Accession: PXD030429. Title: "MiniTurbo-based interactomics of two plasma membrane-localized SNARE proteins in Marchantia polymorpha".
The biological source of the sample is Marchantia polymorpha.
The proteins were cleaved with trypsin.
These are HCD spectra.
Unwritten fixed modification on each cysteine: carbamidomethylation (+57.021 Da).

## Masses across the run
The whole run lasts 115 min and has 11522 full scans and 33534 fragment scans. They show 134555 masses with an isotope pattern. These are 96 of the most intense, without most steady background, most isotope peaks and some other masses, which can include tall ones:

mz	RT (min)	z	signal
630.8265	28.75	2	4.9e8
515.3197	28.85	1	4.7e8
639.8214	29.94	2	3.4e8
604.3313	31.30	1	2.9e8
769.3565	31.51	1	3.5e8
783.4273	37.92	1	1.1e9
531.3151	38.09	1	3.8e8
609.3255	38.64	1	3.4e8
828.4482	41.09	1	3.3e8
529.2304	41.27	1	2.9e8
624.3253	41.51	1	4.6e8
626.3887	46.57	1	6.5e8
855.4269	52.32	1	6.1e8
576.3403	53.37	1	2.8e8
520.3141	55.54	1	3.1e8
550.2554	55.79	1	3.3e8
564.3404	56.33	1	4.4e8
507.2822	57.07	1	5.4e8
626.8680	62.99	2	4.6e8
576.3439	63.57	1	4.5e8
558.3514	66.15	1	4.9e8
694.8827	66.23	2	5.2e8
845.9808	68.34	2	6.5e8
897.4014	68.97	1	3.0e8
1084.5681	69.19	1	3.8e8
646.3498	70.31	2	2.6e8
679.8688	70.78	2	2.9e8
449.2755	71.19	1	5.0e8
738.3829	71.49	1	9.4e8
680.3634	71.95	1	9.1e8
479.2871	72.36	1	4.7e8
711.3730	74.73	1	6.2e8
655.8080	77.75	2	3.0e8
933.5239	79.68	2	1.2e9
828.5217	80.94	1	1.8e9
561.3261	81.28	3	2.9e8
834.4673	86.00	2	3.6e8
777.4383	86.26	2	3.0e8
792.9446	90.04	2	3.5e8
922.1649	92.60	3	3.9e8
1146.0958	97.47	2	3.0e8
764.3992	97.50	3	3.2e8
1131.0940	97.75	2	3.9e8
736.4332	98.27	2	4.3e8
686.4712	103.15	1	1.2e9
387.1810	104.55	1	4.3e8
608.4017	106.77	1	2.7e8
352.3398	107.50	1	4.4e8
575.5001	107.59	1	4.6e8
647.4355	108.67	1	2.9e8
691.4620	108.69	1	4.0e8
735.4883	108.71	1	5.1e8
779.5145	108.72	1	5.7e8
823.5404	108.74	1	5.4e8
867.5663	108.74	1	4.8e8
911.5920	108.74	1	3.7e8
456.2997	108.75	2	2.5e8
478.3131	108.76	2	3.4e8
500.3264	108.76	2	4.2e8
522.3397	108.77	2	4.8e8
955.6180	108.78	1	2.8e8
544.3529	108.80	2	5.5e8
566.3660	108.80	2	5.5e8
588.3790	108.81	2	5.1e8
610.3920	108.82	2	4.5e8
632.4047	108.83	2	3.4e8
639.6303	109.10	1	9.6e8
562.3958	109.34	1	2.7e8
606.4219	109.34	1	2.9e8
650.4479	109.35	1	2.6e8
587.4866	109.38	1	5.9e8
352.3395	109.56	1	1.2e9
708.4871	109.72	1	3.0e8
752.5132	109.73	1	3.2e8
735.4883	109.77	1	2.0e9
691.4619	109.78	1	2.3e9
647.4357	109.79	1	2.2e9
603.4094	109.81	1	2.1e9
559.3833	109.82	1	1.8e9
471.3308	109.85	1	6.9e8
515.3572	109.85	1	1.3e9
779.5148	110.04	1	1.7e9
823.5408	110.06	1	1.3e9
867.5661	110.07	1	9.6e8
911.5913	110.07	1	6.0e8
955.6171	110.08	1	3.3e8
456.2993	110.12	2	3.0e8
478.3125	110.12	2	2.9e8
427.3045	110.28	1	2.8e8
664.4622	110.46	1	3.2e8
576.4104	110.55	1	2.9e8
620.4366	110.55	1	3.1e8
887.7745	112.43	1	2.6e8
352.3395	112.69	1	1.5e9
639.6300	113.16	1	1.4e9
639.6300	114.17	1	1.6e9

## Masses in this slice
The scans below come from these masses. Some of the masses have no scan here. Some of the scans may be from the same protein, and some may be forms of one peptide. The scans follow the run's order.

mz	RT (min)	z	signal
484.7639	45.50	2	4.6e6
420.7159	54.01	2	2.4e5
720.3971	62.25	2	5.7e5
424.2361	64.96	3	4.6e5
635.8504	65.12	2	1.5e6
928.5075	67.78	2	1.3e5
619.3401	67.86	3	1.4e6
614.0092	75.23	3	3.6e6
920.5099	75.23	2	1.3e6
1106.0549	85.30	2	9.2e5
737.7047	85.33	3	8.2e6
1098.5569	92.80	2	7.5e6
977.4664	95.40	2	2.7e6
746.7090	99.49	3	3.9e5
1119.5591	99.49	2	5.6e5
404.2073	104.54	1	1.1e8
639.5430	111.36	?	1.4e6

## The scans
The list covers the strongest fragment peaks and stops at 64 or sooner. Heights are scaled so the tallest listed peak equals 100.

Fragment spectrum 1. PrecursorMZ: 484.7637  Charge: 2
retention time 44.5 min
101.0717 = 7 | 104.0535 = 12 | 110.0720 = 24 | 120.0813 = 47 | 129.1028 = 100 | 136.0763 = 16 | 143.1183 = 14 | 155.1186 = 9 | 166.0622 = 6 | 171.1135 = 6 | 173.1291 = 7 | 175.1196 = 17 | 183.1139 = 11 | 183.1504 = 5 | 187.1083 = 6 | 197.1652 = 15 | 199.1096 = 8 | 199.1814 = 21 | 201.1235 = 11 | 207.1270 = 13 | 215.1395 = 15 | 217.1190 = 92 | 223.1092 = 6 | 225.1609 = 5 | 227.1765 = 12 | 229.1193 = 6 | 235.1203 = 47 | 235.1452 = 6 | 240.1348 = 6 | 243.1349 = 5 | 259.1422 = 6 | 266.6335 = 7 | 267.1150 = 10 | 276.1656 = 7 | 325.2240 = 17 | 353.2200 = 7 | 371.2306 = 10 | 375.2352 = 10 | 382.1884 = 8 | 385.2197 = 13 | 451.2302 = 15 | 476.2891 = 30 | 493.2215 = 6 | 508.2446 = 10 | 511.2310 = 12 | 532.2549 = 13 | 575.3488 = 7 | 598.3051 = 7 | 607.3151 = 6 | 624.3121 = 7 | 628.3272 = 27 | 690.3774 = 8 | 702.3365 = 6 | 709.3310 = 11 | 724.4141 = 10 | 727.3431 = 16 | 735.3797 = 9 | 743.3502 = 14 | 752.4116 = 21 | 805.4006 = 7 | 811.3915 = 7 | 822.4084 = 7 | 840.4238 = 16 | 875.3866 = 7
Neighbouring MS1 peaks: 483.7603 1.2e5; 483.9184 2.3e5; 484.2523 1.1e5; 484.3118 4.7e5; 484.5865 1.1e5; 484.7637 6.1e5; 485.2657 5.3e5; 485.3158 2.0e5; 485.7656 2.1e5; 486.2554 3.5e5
Peptide call: KIEFPHPT
Confidence: firm, 99%
Peak labels:
110.0720 immonium H
120.0813 immonium F
199.1096 y2-H2O
217.1190 y2
225.1609 b2-NH3
353.2200 b3-H2O
371.2306 b3
382.1884 int. FPH
451.2302 y4
511.2310 int. EFPH
598.3051 y5
709.3310 y6-H2O
724.4141 a6
727.3431 y6
735.3797 b6-NH3
752.4116 b6
840.4238 y7

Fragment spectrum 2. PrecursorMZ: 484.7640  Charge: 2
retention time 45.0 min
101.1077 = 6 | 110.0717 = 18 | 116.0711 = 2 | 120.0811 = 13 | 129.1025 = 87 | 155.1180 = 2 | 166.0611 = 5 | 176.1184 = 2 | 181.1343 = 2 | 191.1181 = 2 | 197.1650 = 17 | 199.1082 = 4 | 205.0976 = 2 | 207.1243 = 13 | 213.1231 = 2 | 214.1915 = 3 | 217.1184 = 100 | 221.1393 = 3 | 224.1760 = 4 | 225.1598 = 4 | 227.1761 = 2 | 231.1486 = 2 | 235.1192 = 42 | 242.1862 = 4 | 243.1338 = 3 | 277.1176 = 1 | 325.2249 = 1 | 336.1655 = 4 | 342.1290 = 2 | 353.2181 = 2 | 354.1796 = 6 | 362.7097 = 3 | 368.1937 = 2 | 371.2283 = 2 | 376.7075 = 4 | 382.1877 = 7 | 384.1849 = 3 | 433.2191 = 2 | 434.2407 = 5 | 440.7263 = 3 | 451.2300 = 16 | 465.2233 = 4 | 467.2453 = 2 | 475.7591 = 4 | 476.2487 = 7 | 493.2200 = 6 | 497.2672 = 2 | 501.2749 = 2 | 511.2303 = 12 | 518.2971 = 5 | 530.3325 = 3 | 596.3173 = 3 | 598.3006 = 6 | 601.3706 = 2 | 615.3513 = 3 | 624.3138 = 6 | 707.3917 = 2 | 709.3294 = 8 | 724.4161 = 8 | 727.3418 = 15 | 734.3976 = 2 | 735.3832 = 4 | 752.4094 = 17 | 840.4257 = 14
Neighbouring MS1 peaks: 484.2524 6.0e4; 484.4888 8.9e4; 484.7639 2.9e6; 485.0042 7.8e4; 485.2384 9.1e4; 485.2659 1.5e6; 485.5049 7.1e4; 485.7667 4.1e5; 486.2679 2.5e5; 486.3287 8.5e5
Same precursor as scan 1. Recurring here: scan 1's b3, b6, y2, y4, y5, y6 and y7.
Peptide call: KIEFPHPT
Confidence: firm, 99%
Peak labels:
101.1077 a1
110.0717 immonium H
120.0811 immonium F
199.1082 y2-H2O
207.1243 int. PH-CO
214.1915 a2
217.1184 y2
224.1760 b2-H2O
225.1598 b2-NH3
235.1192 int. PH
242.1862 b2
243.1338 int. IE
277.1176 int. EF
336.1655 y3-H2O
353.2181 b3-H2O
354.1796 y3
368.1937 b6-NH3²⁺
371.2283 b3
376.7075 b6²⁺
382.1877 int. FPH
433.2191 y4-H2O
451.2300 y4
475.7591 precursor-H2O²⁺
476.2487 precursor-NH3²⁺
501.2749 b4-NH3
511.2303 int. EFPH
518.2971 b4
598.3006 y5
615.3513 b5
709.3294 y6-H2O
724.4161 a6
727.3418 y6
734.3976 b6-H2O
735.3832 b6-NH3
752.4094 b6
840.4257 y7

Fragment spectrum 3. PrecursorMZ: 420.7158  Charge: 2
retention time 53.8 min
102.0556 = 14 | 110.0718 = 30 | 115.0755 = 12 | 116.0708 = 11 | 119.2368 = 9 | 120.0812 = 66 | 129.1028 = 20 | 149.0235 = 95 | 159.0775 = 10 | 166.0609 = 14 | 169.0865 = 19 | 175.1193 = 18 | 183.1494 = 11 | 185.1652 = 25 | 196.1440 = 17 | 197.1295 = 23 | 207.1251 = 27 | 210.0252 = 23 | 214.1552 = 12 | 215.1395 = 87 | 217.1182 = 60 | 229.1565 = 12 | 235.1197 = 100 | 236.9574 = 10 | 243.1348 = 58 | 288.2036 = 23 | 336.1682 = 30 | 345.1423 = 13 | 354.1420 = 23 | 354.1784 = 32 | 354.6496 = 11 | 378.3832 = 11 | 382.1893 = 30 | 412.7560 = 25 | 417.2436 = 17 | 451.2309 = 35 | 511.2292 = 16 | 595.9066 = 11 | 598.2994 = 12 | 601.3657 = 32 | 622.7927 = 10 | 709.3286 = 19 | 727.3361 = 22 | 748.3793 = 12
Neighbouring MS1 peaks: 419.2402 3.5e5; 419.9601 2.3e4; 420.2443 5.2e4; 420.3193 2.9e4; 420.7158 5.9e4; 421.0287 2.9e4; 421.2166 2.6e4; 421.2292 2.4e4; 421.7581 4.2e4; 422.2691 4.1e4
Relative to scan 1, the neutral mass is about 128.10 Da lighter. Recurring here: that scan's y2, y4, y5 and y6. Shifted by that mass: that scan's b3 to 243.1348 (b2 here).
Peptide call: IEFPHPT
Confidence: firm, 99%
Peak labels:
102.0556 y1-H2O
110.0718 immonium H
120.0812 immonium F
215.1395 a2
217.1182 y2
243.1348 b2
336.1682 y3-H2O
354.1784 y3
382.1893 int. FPH
451.2309 y4
511.2292 int. EFPH
598.2994 y5
709.3286 y6-H2O
727.3361 y6

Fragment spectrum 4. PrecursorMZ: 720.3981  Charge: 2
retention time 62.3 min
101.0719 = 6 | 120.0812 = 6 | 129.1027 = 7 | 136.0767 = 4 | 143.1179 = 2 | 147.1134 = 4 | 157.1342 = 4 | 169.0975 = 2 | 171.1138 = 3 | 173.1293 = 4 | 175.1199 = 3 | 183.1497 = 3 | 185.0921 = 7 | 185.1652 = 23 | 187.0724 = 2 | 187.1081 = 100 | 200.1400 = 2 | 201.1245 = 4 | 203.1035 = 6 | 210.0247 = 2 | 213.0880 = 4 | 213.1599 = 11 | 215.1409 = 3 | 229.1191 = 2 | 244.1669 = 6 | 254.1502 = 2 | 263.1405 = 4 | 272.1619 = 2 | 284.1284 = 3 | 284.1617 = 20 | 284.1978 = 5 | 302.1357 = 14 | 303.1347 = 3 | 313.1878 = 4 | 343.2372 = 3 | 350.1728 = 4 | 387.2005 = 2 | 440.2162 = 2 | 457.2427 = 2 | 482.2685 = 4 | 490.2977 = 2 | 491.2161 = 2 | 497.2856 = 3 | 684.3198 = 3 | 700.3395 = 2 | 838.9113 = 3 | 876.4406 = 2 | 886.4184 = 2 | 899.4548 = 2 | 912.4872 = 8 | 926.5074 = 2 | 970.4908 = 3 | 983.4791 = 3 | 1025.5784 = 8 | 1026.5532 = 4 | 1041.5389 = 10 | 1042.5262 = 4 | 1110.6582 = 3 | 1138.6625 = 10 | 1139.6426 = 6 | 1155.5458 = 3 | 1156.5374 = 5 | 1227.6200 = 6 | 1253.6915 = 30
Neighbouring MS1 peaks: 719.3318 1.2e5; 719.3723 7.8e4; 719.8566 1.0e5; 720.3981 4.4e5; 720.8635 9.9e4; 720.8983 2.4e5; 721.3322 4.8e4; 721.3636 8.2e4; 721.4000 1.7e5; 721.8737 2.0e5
Peptide call: VIAATNRADILDPA
Confidence: good, 85%
Runners-up: none of these (speculative, 15%)
Peak labels:
169.0975 y2-H2O
185.0921 int. DP-CO
185.1652 a2
187.0724 int. AD
187.1081 y2
201.1245 int. DI-CO
213.0880 int. DP
213.1599 b2
229.1191 int. DI
284.1284 y3-H2O
284.1978 b3
302.1357 y3
912.4872 b9
1025.5784 b10
1138.6625 b11
1253.6915 b12

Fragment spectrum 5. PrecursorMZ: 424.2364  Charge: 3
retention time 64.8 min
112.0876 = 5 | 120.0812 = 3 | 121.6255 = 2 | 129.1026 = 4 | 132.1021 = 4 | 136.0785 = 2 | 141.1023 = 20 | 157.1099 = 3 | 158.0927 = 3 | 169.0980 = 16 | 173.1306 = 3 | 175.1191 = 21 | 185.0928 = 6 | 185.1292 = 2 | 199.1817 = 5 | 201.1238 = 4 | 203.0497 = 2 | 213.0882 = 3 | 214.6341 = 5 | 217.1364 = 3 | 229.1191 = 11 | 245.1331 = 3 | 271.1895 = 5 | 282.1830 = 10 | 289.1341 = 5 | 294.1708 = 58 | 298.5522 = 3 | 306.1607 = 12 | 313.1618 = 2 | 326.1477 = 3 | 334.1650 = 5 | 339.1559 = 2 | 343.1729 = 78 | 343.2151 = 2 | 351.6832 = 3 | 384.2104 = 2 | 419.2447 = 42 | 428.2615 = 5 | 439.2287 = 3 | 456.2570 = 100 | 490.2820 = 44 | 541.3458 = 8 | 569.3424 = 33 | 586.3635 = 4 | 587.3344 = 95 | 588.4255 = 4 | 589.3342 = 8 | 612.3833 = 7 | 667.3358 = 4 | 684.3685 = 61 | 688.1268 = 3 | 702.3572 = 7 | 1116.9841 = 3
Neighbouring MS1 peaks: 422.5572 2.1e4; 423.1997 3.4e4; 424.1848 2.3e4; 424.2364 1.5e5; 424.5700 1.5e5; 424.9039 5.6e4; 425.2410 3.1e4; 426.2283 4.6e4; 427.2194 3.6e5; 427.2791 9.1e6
Peptide call: RADILDPALMR
Confidence: firm, 99%
Peak labels:
112.0876 immonium R-NH3
141.1023 int. PA-CO
157.1099 y1-H2O
158.0927 y1-NH3
169.0980 int. PA
175.1191 y1
185.0928 int. DP-CO
185.1292 int. AL
201.1238 int. DI-CO
213.0882 int. DP
217.1364 int. LM-CO
229.1191 int. DI
245.1331 int. LM
282.1830 int. PAL
289.1341 y2-NH3
294.1708 y5²⁺
306.1607 y2
326.1477 b3-NH3
343.1729 b3
351.6832 y6²⁺
419.2447 y3
428.2615 a4
439.2287 b4-NH3
456.2570 b4
490.2820 y4
541.3458 a5
569.3424 b5
587.3344 y5
667.3358 b6-NH3
684.3685 b6
702.3572 y6

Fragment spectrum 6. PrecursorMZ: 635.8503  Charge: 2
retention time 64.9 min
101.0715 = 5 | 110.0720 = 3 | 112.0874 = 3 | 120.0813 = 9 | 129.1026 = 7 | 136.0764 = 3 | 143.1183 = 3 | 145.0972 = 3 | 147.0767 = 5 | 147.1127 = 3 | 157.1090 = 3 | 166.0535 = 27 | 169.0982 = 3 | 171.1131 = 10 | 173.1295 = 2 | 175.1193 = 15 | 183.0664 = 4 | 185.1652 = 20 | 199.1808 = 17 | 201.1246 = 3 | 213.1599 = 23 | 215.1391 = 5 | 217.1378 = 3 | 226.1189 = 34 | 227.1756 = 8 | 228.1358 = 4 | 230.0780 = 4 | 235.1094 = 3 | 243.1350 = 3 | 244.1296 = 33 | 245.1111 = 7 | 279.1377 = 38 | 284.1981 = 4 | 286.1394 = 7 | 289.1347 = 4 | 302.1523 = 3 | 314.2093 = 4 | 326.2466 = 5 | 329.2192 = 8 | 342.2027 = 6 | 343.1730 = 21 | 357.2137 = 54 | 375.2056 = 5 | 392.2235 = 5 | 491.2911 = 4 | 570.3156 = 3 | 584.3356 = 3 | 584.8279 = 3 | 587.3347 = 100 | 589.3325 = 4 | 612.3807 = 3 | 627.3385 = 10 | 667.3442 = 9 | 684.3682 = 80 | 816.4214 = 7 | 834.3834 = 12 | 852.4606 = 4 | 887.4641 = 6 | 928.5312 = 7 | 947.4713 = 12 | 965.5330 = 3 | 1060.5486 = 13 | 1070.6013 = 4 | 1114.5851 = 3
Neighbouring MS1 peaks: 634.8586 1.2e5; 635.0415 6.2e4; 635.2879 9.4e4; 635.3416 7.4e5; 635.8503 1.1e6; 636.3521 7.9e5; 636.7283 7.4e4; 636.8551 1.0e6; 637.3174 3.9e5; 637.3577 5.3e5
Same neutral mass as scan 5, in a different charge state and at about the same time. The peaks in common include that scan's b3, b6, y1 and y5.
Peptide call: RADILDPALMR
Confidence: firm, 99%
Peak labels:
112.0874 immonium R-NH3
157.1090 y1-H2O
175.1193 y1
289.1347 y2-NH3
342.2027 int. DIL
343.1730 b3
587.3347 y5
627.3385 precursor-NH3²⁺
667.3442 b6-NH3
684.3682 b6
852.4606 b8
928.5312 y8
1114.5851 y10

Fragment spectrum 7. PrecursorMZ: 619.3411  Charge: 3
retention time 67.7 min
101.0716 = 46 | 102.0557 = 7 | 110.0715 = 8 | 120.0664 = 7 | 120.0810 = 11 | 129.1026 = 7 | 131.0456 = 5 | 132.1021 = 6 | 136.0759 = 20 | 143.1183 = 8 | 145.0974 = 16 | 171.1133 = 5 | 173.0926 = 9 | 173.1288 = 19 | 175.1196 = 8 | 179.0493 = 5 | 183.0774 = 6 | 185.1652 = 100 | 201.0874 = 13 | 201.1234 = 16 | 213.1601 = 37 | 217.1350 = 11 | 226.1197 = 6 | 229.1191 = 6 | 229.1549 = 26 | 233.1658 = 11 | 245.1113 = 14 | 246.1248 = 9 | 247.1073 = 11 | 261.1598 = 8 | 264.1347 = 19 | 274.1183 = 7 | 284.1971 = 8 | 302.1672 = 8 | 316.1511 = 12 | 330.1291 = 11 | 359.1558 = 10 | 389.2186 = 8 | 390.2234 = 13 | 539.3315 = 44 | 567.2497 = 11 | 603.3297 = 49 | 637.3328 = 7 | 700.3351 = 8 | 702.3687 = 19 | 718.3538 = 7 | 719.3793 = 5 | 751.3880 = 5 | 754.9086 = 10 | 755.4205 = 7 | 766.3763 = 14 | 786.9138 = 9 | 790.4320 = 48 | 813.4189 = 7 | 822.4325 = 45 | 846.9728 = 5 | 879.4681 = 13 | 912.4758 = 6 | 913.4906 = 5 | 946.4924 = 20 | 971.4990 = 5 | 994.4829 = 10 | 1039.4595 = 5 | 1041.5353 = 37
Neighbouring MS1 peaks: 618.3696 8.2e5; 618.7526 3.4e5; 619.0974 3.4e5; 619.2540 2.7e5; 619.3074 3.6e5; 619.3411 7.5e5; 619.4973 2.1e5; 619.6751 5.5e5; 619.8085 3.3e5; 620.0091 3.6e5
Relative to scan 4, the neutral mass is about 416.22 Da heavier. Shared peaks include scan 4's b2 and b3. Moved by the same mass: that scan's y2 to 603.3297 (y5 here), y3 to 718.3538 (y6 here).
Peptide call: VIAATNRADILDPALM[+15.9949]R
Confidence: good, 90%
Peak labels:
175.1196 y1
185.1652 a2
213.1601 b2
284.1971 b3
302.1672 y5²⁺
539.3315 y5-CH4SO
603.3297 y5
718.3538 y6
751.3880 y13²⁺
754.9086 y14-CH4SO²⁺
786.9138 y14²⁺
790.4320 y15-CH4SO²⁺
813.4189 y7-H2O
822.4325 y15²⁺
1041.5353 y9-H2O

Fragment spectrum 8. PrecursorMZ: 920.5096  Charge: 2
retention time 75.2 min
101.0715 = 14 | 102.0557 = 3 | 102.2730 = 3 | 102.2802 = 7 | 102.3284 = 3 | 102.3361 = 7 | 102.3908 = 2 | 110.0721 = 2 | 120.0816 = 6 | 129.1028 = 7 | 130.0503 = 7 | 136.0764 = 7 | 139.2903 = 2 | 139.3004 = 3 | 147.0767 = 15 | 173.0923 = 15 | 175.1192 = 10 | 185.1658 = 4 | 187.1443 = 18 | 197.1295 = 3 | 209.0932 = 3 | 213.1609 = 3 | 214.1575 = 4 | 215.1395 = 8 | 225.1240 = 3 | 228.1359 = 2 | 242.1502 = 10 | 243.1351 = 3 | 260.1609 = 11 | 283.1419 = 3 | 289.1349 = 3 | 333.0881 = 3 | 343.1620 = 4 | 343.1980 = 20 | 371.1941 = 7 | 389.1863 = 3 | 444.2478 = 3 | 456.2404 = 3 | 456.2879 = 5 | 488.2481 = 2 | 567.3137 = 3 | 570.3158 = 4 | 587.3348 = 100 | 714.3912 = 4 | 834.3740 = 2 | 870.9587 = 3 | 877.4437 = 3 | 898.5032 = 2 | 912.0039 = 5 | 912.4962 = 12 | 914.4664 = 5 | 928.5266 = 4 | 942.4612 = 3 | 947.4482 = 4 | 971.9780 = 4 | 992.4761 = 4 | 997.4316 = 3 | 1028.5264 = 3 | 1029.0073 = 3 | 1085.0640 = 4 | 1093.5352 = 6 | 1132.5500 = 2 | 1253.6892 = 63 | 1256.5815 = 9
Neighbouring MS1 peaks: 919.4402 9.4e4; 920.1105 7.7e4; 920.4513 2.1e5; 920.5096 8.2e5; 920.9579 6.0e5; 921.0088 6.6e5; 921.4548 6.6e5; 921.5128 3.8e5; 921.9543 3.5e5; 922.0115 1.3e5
Against scan 7, the neutral mass is about 16.00 Da lighter. The peaks in common include scan 7's b2 and y1. Shifted by that mass: that scan's y5 to 587.3348.
Peptide call: VIAATNRADILDPALMR
Confidence: good, 90%
Peak labels:
173.0923 int. AT
175.1192 y1
185.1658 a2
213.1609 b2
289.1349 y2-NH3
456.2879 b5
570.3158 b6
587.3348 y5
870.9587 y16²⁺
912.0039 precursor-NH3²⁺
912.4962 b9
928.5266 y8
1253.6892 b12

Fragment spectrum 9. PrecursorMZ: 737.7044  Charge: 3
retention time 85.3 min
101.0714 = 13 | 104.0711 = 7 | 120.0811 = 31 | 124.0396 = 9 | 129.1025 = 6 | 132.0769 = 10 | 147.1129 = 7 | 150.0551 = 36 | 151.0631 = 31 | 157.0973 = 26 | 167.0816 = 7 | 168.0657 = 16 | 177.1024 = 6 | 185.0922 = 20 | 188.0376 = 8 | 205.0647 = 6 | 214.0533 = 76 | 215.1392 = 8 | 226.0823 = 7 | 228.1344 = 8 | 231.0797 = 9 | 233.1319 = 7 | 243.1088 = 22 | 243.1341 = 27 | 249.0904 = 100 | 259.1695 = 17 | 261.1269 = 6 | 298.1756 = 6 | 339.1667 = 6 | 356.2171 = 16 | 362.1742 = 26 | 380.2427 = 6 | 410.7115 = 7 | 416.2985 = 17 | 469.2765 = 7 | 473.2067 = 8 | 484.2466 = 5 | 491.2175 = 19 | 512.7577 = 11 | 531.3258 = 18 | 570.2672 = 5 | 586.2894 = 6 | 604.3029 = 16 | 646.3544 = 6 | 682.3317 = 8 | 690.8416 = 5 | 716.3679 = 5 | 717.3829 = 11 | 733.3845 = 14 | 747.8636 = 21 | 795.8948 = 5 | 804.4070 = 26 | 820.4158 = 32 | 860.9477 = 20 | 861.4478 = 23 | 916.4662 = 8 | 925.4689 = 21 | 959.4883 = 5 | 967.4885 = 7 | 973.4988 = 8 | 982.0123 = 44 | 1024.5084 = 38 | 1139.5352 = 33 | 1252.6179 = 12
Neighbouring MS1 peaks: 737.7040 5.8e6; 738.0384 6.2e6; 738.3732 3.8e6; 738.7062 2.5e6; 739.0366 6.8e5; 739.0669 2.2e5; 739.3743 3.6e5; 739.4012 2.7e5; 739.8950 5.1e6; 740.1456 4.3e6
Peptide call: TM[+15.9949]LELLNQLDGFSSDDRIK
Confidence: firm, 99%
Peak labels:
101.0714 immonium Q
120.0811 immonium F
129.1025 y1-H2O
147.1129 y1
185.0922 b2-CH4SO
215.1392 int. LE-CO
228.1344 int. LN
231.0797 b2-H2O
233.1319 int. M[+15.9949]L-CO
243.1088 int. NQ
243.1341 int. LE
249.0904 b2
261.1269 int. M[+15.9949]L
298.1756 b3-CH4SO
356.2171 int. LEL
362.1742 b3
410.7115 y7²⁺
416.2985 y3
469.2765 int. LLNQ
473.2067 b4-H2O
484.2466 y8²⁺
491.2175 b4
512.7577 y9²⁺
531.3258 y4
570.2672 y10²⁺
586.2894 b5-H2O
604.3029 b5
646.3544 y5
682.3317 y12-NH3²⁺
690.8416 y12²⁺
716.3679 precursor-CH4SO³⁺
717.3829 b6
733.3845 y6
747.8636 y13²⁺
795.8948 y14-NH3²⁺
804.4070 y14²⁺
820.4158 y7
860.9477 y15²⁺
861.4478 y15²⁺+i
916.4662 y16-H2O²⁺
925.4689 y16²⁺
959.4883 b8
967.4885 y8
973.4988 y17-NH3²⁺
982.0123 y17²⁺
1024.5084 y9
1139.5352 y10
1252.6179 y11

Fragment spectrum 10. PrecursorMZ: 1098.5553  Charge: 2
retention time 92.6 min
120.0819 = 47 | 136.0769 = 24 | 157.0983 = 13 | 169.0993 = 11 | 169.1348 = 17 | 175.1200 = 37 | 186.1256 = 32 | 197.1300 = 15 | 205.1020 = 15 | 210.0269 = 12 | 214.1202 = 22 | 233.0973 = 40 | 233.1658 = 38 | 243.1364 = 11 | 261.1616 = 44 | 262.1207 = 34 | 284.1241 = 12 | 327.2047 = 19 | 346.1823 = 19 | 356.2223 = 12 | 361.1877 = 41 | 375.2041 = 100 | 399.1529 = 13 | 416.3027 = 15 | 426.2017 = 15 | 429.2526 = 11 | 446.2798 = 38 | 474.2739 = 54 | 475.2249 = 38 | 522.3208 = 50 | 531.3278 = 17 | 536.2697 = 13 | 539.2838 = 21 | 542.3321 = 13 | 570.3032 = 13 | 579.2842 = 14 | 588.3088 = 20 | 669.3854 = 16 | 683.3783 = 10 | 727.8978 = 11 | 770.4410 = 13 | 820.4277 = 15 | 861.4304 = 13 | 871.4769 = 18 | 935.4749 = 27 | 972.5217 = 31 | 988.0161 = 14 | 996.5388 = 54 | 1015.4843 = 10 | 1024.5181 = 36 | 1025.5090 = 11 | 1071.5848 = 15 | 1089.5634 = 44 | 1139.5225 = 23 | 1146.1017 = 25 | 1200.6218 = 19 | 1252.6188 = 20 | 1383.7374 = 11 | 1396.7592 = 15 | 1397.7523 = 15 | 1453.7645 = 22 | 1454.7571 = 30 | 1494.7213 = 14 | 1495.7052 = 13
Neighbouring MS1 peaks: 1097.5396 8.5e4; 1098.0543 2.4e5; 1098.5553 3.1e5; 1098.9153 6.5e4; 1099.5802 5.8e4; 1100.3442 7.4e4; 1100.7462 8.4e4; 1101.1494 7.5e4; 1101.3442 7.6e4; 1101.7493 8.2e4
Peptide call: TMLELLNQLDGFSSDDRIK as its M+1 isotope
Confidence: good, 95%
Peak labels:
120.0819 immonium F
205.1020 a2
233.0973 b2
346.1823 b3
356.2223 int. LEL
416.3027 y3
475.2249 b4
531.3278 y4
570.3032 b5-H2O
588.3088 b5
683.3783 b6-H2O
820.4277 y7
1024.5181 y9
1089.5634 precursor-NH3²⁺
1139.5225 y10
1252.6188 y11
1494.7213 y13

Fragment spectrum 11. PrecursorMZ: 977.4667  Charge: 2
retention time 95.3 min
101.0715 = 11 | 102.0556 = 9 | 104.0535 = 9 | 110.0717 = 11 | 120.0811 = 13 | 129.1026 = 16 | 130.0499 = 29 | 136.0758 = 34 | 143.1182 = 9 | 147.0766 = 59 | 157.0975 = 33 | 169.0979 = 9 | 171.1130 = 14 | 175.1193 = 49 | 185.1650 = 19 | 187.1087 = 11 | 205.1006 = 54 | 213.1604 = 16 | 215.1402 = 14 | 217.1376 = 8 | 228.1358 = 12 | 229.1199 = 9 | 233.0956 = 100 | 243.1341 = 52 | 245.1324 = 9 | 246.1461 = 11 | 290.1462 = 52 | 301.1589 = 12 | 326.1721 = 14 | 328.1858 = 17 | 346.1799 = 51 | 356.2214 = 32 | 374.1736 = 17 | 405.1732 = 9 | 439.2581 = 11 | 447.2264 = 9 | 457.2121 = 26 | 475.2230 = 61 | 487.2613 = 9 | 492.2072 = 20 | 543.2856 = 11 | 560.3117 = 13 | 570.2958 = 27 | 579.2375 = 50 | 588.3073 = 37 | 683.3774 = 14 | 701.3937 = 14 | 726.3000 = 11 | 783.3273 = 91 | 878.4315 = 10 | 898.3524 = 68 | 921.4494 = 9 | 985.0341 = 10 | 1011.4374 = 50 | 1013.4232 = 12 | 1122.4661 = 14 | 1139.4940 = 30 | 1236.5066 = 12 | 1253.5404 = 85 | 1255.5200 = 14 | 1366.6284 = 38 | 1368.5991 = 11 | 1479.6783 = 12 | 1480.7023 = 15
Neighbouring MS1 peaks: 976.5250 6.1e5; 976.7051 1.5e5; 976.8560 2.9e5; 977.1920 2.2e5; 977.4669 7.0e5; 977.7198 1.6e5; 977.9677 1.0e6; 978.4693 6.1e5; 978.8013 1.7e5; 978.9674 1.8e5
Peptide call: TMLELLNQLDGFSSDDR
Confidence: firm, 99%
Peak labels:
101.0715 immonium Q
102.0556 immonium E
104.0535 immonium M
120.0811 immonium F
175.1193 y1
205.1006 a2
215.1402 int. LE-CO
217.1376 int. ML-CO
228.1358 int. LN
229.1199 int. LD
233.0956 b2
243.1341 int. LE
245.1324 int. ML
290.1462 y2
346.1799 b3
356.2214 int. LEL
374.1736 int. MLE
405.1732 y3
447.2264 a4
457.2121 b4-H2O
475.2230 b4
487.2613 int. MLEL
492.2072 y4
560.3117 a5
570.2958 b5-H2O
579.2375 y5
588.3073 b5
683.3774 b6-H2O
701.3937 b6
726.3000 y6
783.3273 y7
898.3524 y8
1011.4374 y9
1122.4661 y10-NH3
1139.4940 y10
1236.5066 y11-NH3
1253.5404 y11
1366.6284 y12

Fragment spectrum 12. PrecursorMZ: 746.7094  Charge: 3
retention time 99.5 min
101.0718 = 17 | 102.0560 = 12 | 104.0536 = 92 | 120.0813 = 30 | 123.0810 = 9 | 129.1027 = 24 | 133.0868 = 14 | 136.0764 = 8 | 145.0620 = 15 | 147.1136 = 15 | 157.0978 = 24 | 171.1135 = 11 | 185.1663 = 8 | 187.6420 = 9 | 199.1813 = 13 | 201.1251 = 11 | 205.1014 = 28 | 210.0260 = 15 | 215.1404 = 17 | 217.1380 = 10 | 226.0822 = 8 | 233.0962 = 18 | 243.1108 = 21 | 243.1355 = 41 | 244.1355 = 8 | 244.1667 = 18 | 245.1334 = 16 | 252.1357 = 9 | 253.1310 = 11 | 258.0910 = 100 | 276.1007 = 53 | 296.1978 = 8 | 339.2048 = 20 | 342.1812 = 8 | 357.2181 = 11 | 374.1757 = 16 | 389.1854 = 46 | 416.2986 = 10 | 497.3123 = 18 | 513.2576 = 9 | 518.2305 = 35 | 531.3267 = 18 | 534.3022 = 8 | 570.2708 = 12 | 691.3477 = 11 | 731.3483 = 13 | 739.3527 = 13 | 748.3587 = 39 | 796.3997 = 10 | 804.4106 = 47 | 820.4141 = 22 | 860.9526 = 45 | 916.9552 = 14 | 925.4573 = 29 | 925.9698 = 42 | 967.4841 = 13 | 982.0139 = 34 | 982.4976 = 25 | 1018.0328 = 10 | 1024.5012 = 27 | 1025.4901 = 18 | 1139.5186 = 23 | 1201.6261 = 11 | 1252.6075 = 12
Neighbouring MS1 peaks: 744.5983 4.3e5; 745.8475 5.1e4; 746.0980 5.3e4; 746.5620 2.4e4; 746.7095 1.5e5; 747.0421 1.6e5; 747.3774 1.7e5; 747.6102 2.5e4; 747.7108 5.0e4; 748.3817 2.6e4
Against scan 9, this peptide measures about 27.02 Da heavier. Shared peaks include scan 9's y9, y10, y10²⁺, y11, y14²⁺, y15²⁺, y16²⁺ and y17²⁺. Shifted by that mass: that scan's b2 to 276.1007, b3 to 389.1854, b4 to 518.2305.
Peptide call: [+43.0058]-TMLELLNQLDGFSSDDRIK
Confidence: good, 90%
Peak labels:
101.0718 immonium Q
102.0560 immonium E
104.0536 immonium M
120.0813 immonium F
129.1027 y1-H2O
145.0620 b1
147.1136 y1
215.1404 int. LE-CO
217.1380 int. ML-CO
243.1108 int. NQ
243.1355 int. LE
245.1334 int. ML
258.0910 b2-H2O
276.1007 b2
374.1757 int. MLE
389.1854 b3
416.2986 y3
518.2305 b4
531.3267 y4
570.2708 y10²⁺
739.3527 y13-NH3²⁺
804.4106 y14²⁺
820.4141 y7
860.9526 y15²⁺
916.9552 y16-NH3²⁺
925.4573 y16²⁺
967.4841 y8
982.0139 y17²⁺
1024.5012 y9
1139.5186 y10
1252.6075 y11

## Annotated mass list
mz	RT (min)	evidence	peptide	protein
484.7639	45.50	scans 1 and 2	KIEFPHPT	AAA+ ATPase domain-containing protein (A0A176WJA4)
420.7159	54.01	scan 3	IEFPHPT	AAA+ ATPase domain-containing protein (A0A176WJA4)
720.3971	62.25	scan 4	VIAATNRADILDPA	AAA+ ATPase domain-containing protein (A0A176WJA4)
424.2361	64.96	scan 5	RADILDPALMR	AAA+ ATPase domain-containing protein (A0A176WJA4)
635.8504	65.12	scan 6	RADILDPALMR	AAA+ ATPase domain-containing protein (A0A176WJA4)
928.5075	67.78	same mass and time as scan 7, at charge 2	VIAATNRADILDPALM[+15.9949]R	AAA+ ATPase domain-containing protein (A0A176WJA4)
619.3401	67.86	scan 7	VIAATNRADILDPALM[+15.9949]R	AAA+ ATPase domain-containing protein (A0A176WJA4)
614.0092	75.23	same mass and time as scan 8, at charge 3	VIAATNRADILDPALMR	AAA+ ATPase domain-containing protein (A0A176WJA4)
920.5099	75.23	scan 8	VIAATNRADILDPALMR	AAA+ ATPase domain-containing protein (A0A176WJA4)
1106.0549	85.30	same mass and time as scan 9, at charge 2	TM[+15.9949]LELLNQLDGFSSDDRIK	AAA+ ATPase domain-containing protein (A0A176WJA4)
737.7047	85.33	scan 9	TM[+15.9949]LELLNQLDGFSSDDRIK	AAA+ ATPase domain-containing protein (A0A176WJA4)
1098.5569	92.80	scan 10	TMLELLNQLDGFSSDDRIK as its M+1 isotope	AAA+ ATPase domain-containing protein (A0A176WJA4)
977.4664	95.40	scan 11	TMLELLNQLDGFSSDDR	AAA+ ATPase domain-containing protein (A0A176WJA4)
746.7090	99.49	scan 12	[+43.0058]-TMLELLNQLDGFSSDDRIK	AAA+ ATPase domain-containing protein (A0A176WJA4)
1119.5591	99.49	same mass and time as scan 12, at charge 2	[+43.0058]-TMLELLNQLDGFSSDDRIK	AAA+ ATPase domain-containing protein (A0A176WJA4)
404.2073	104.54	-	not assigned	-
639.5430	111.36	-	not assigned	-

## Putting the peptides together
- Scans 1, 2, 3, 4, 5, 6, 7, 8, 9, 10, 11 and 12: 7 peptides of AAA+ ATPase domain-containing protein (AXG93_862s1010, A0A176WJA4). These scans cover residues 294-329 and 336-343 of its 424 residues.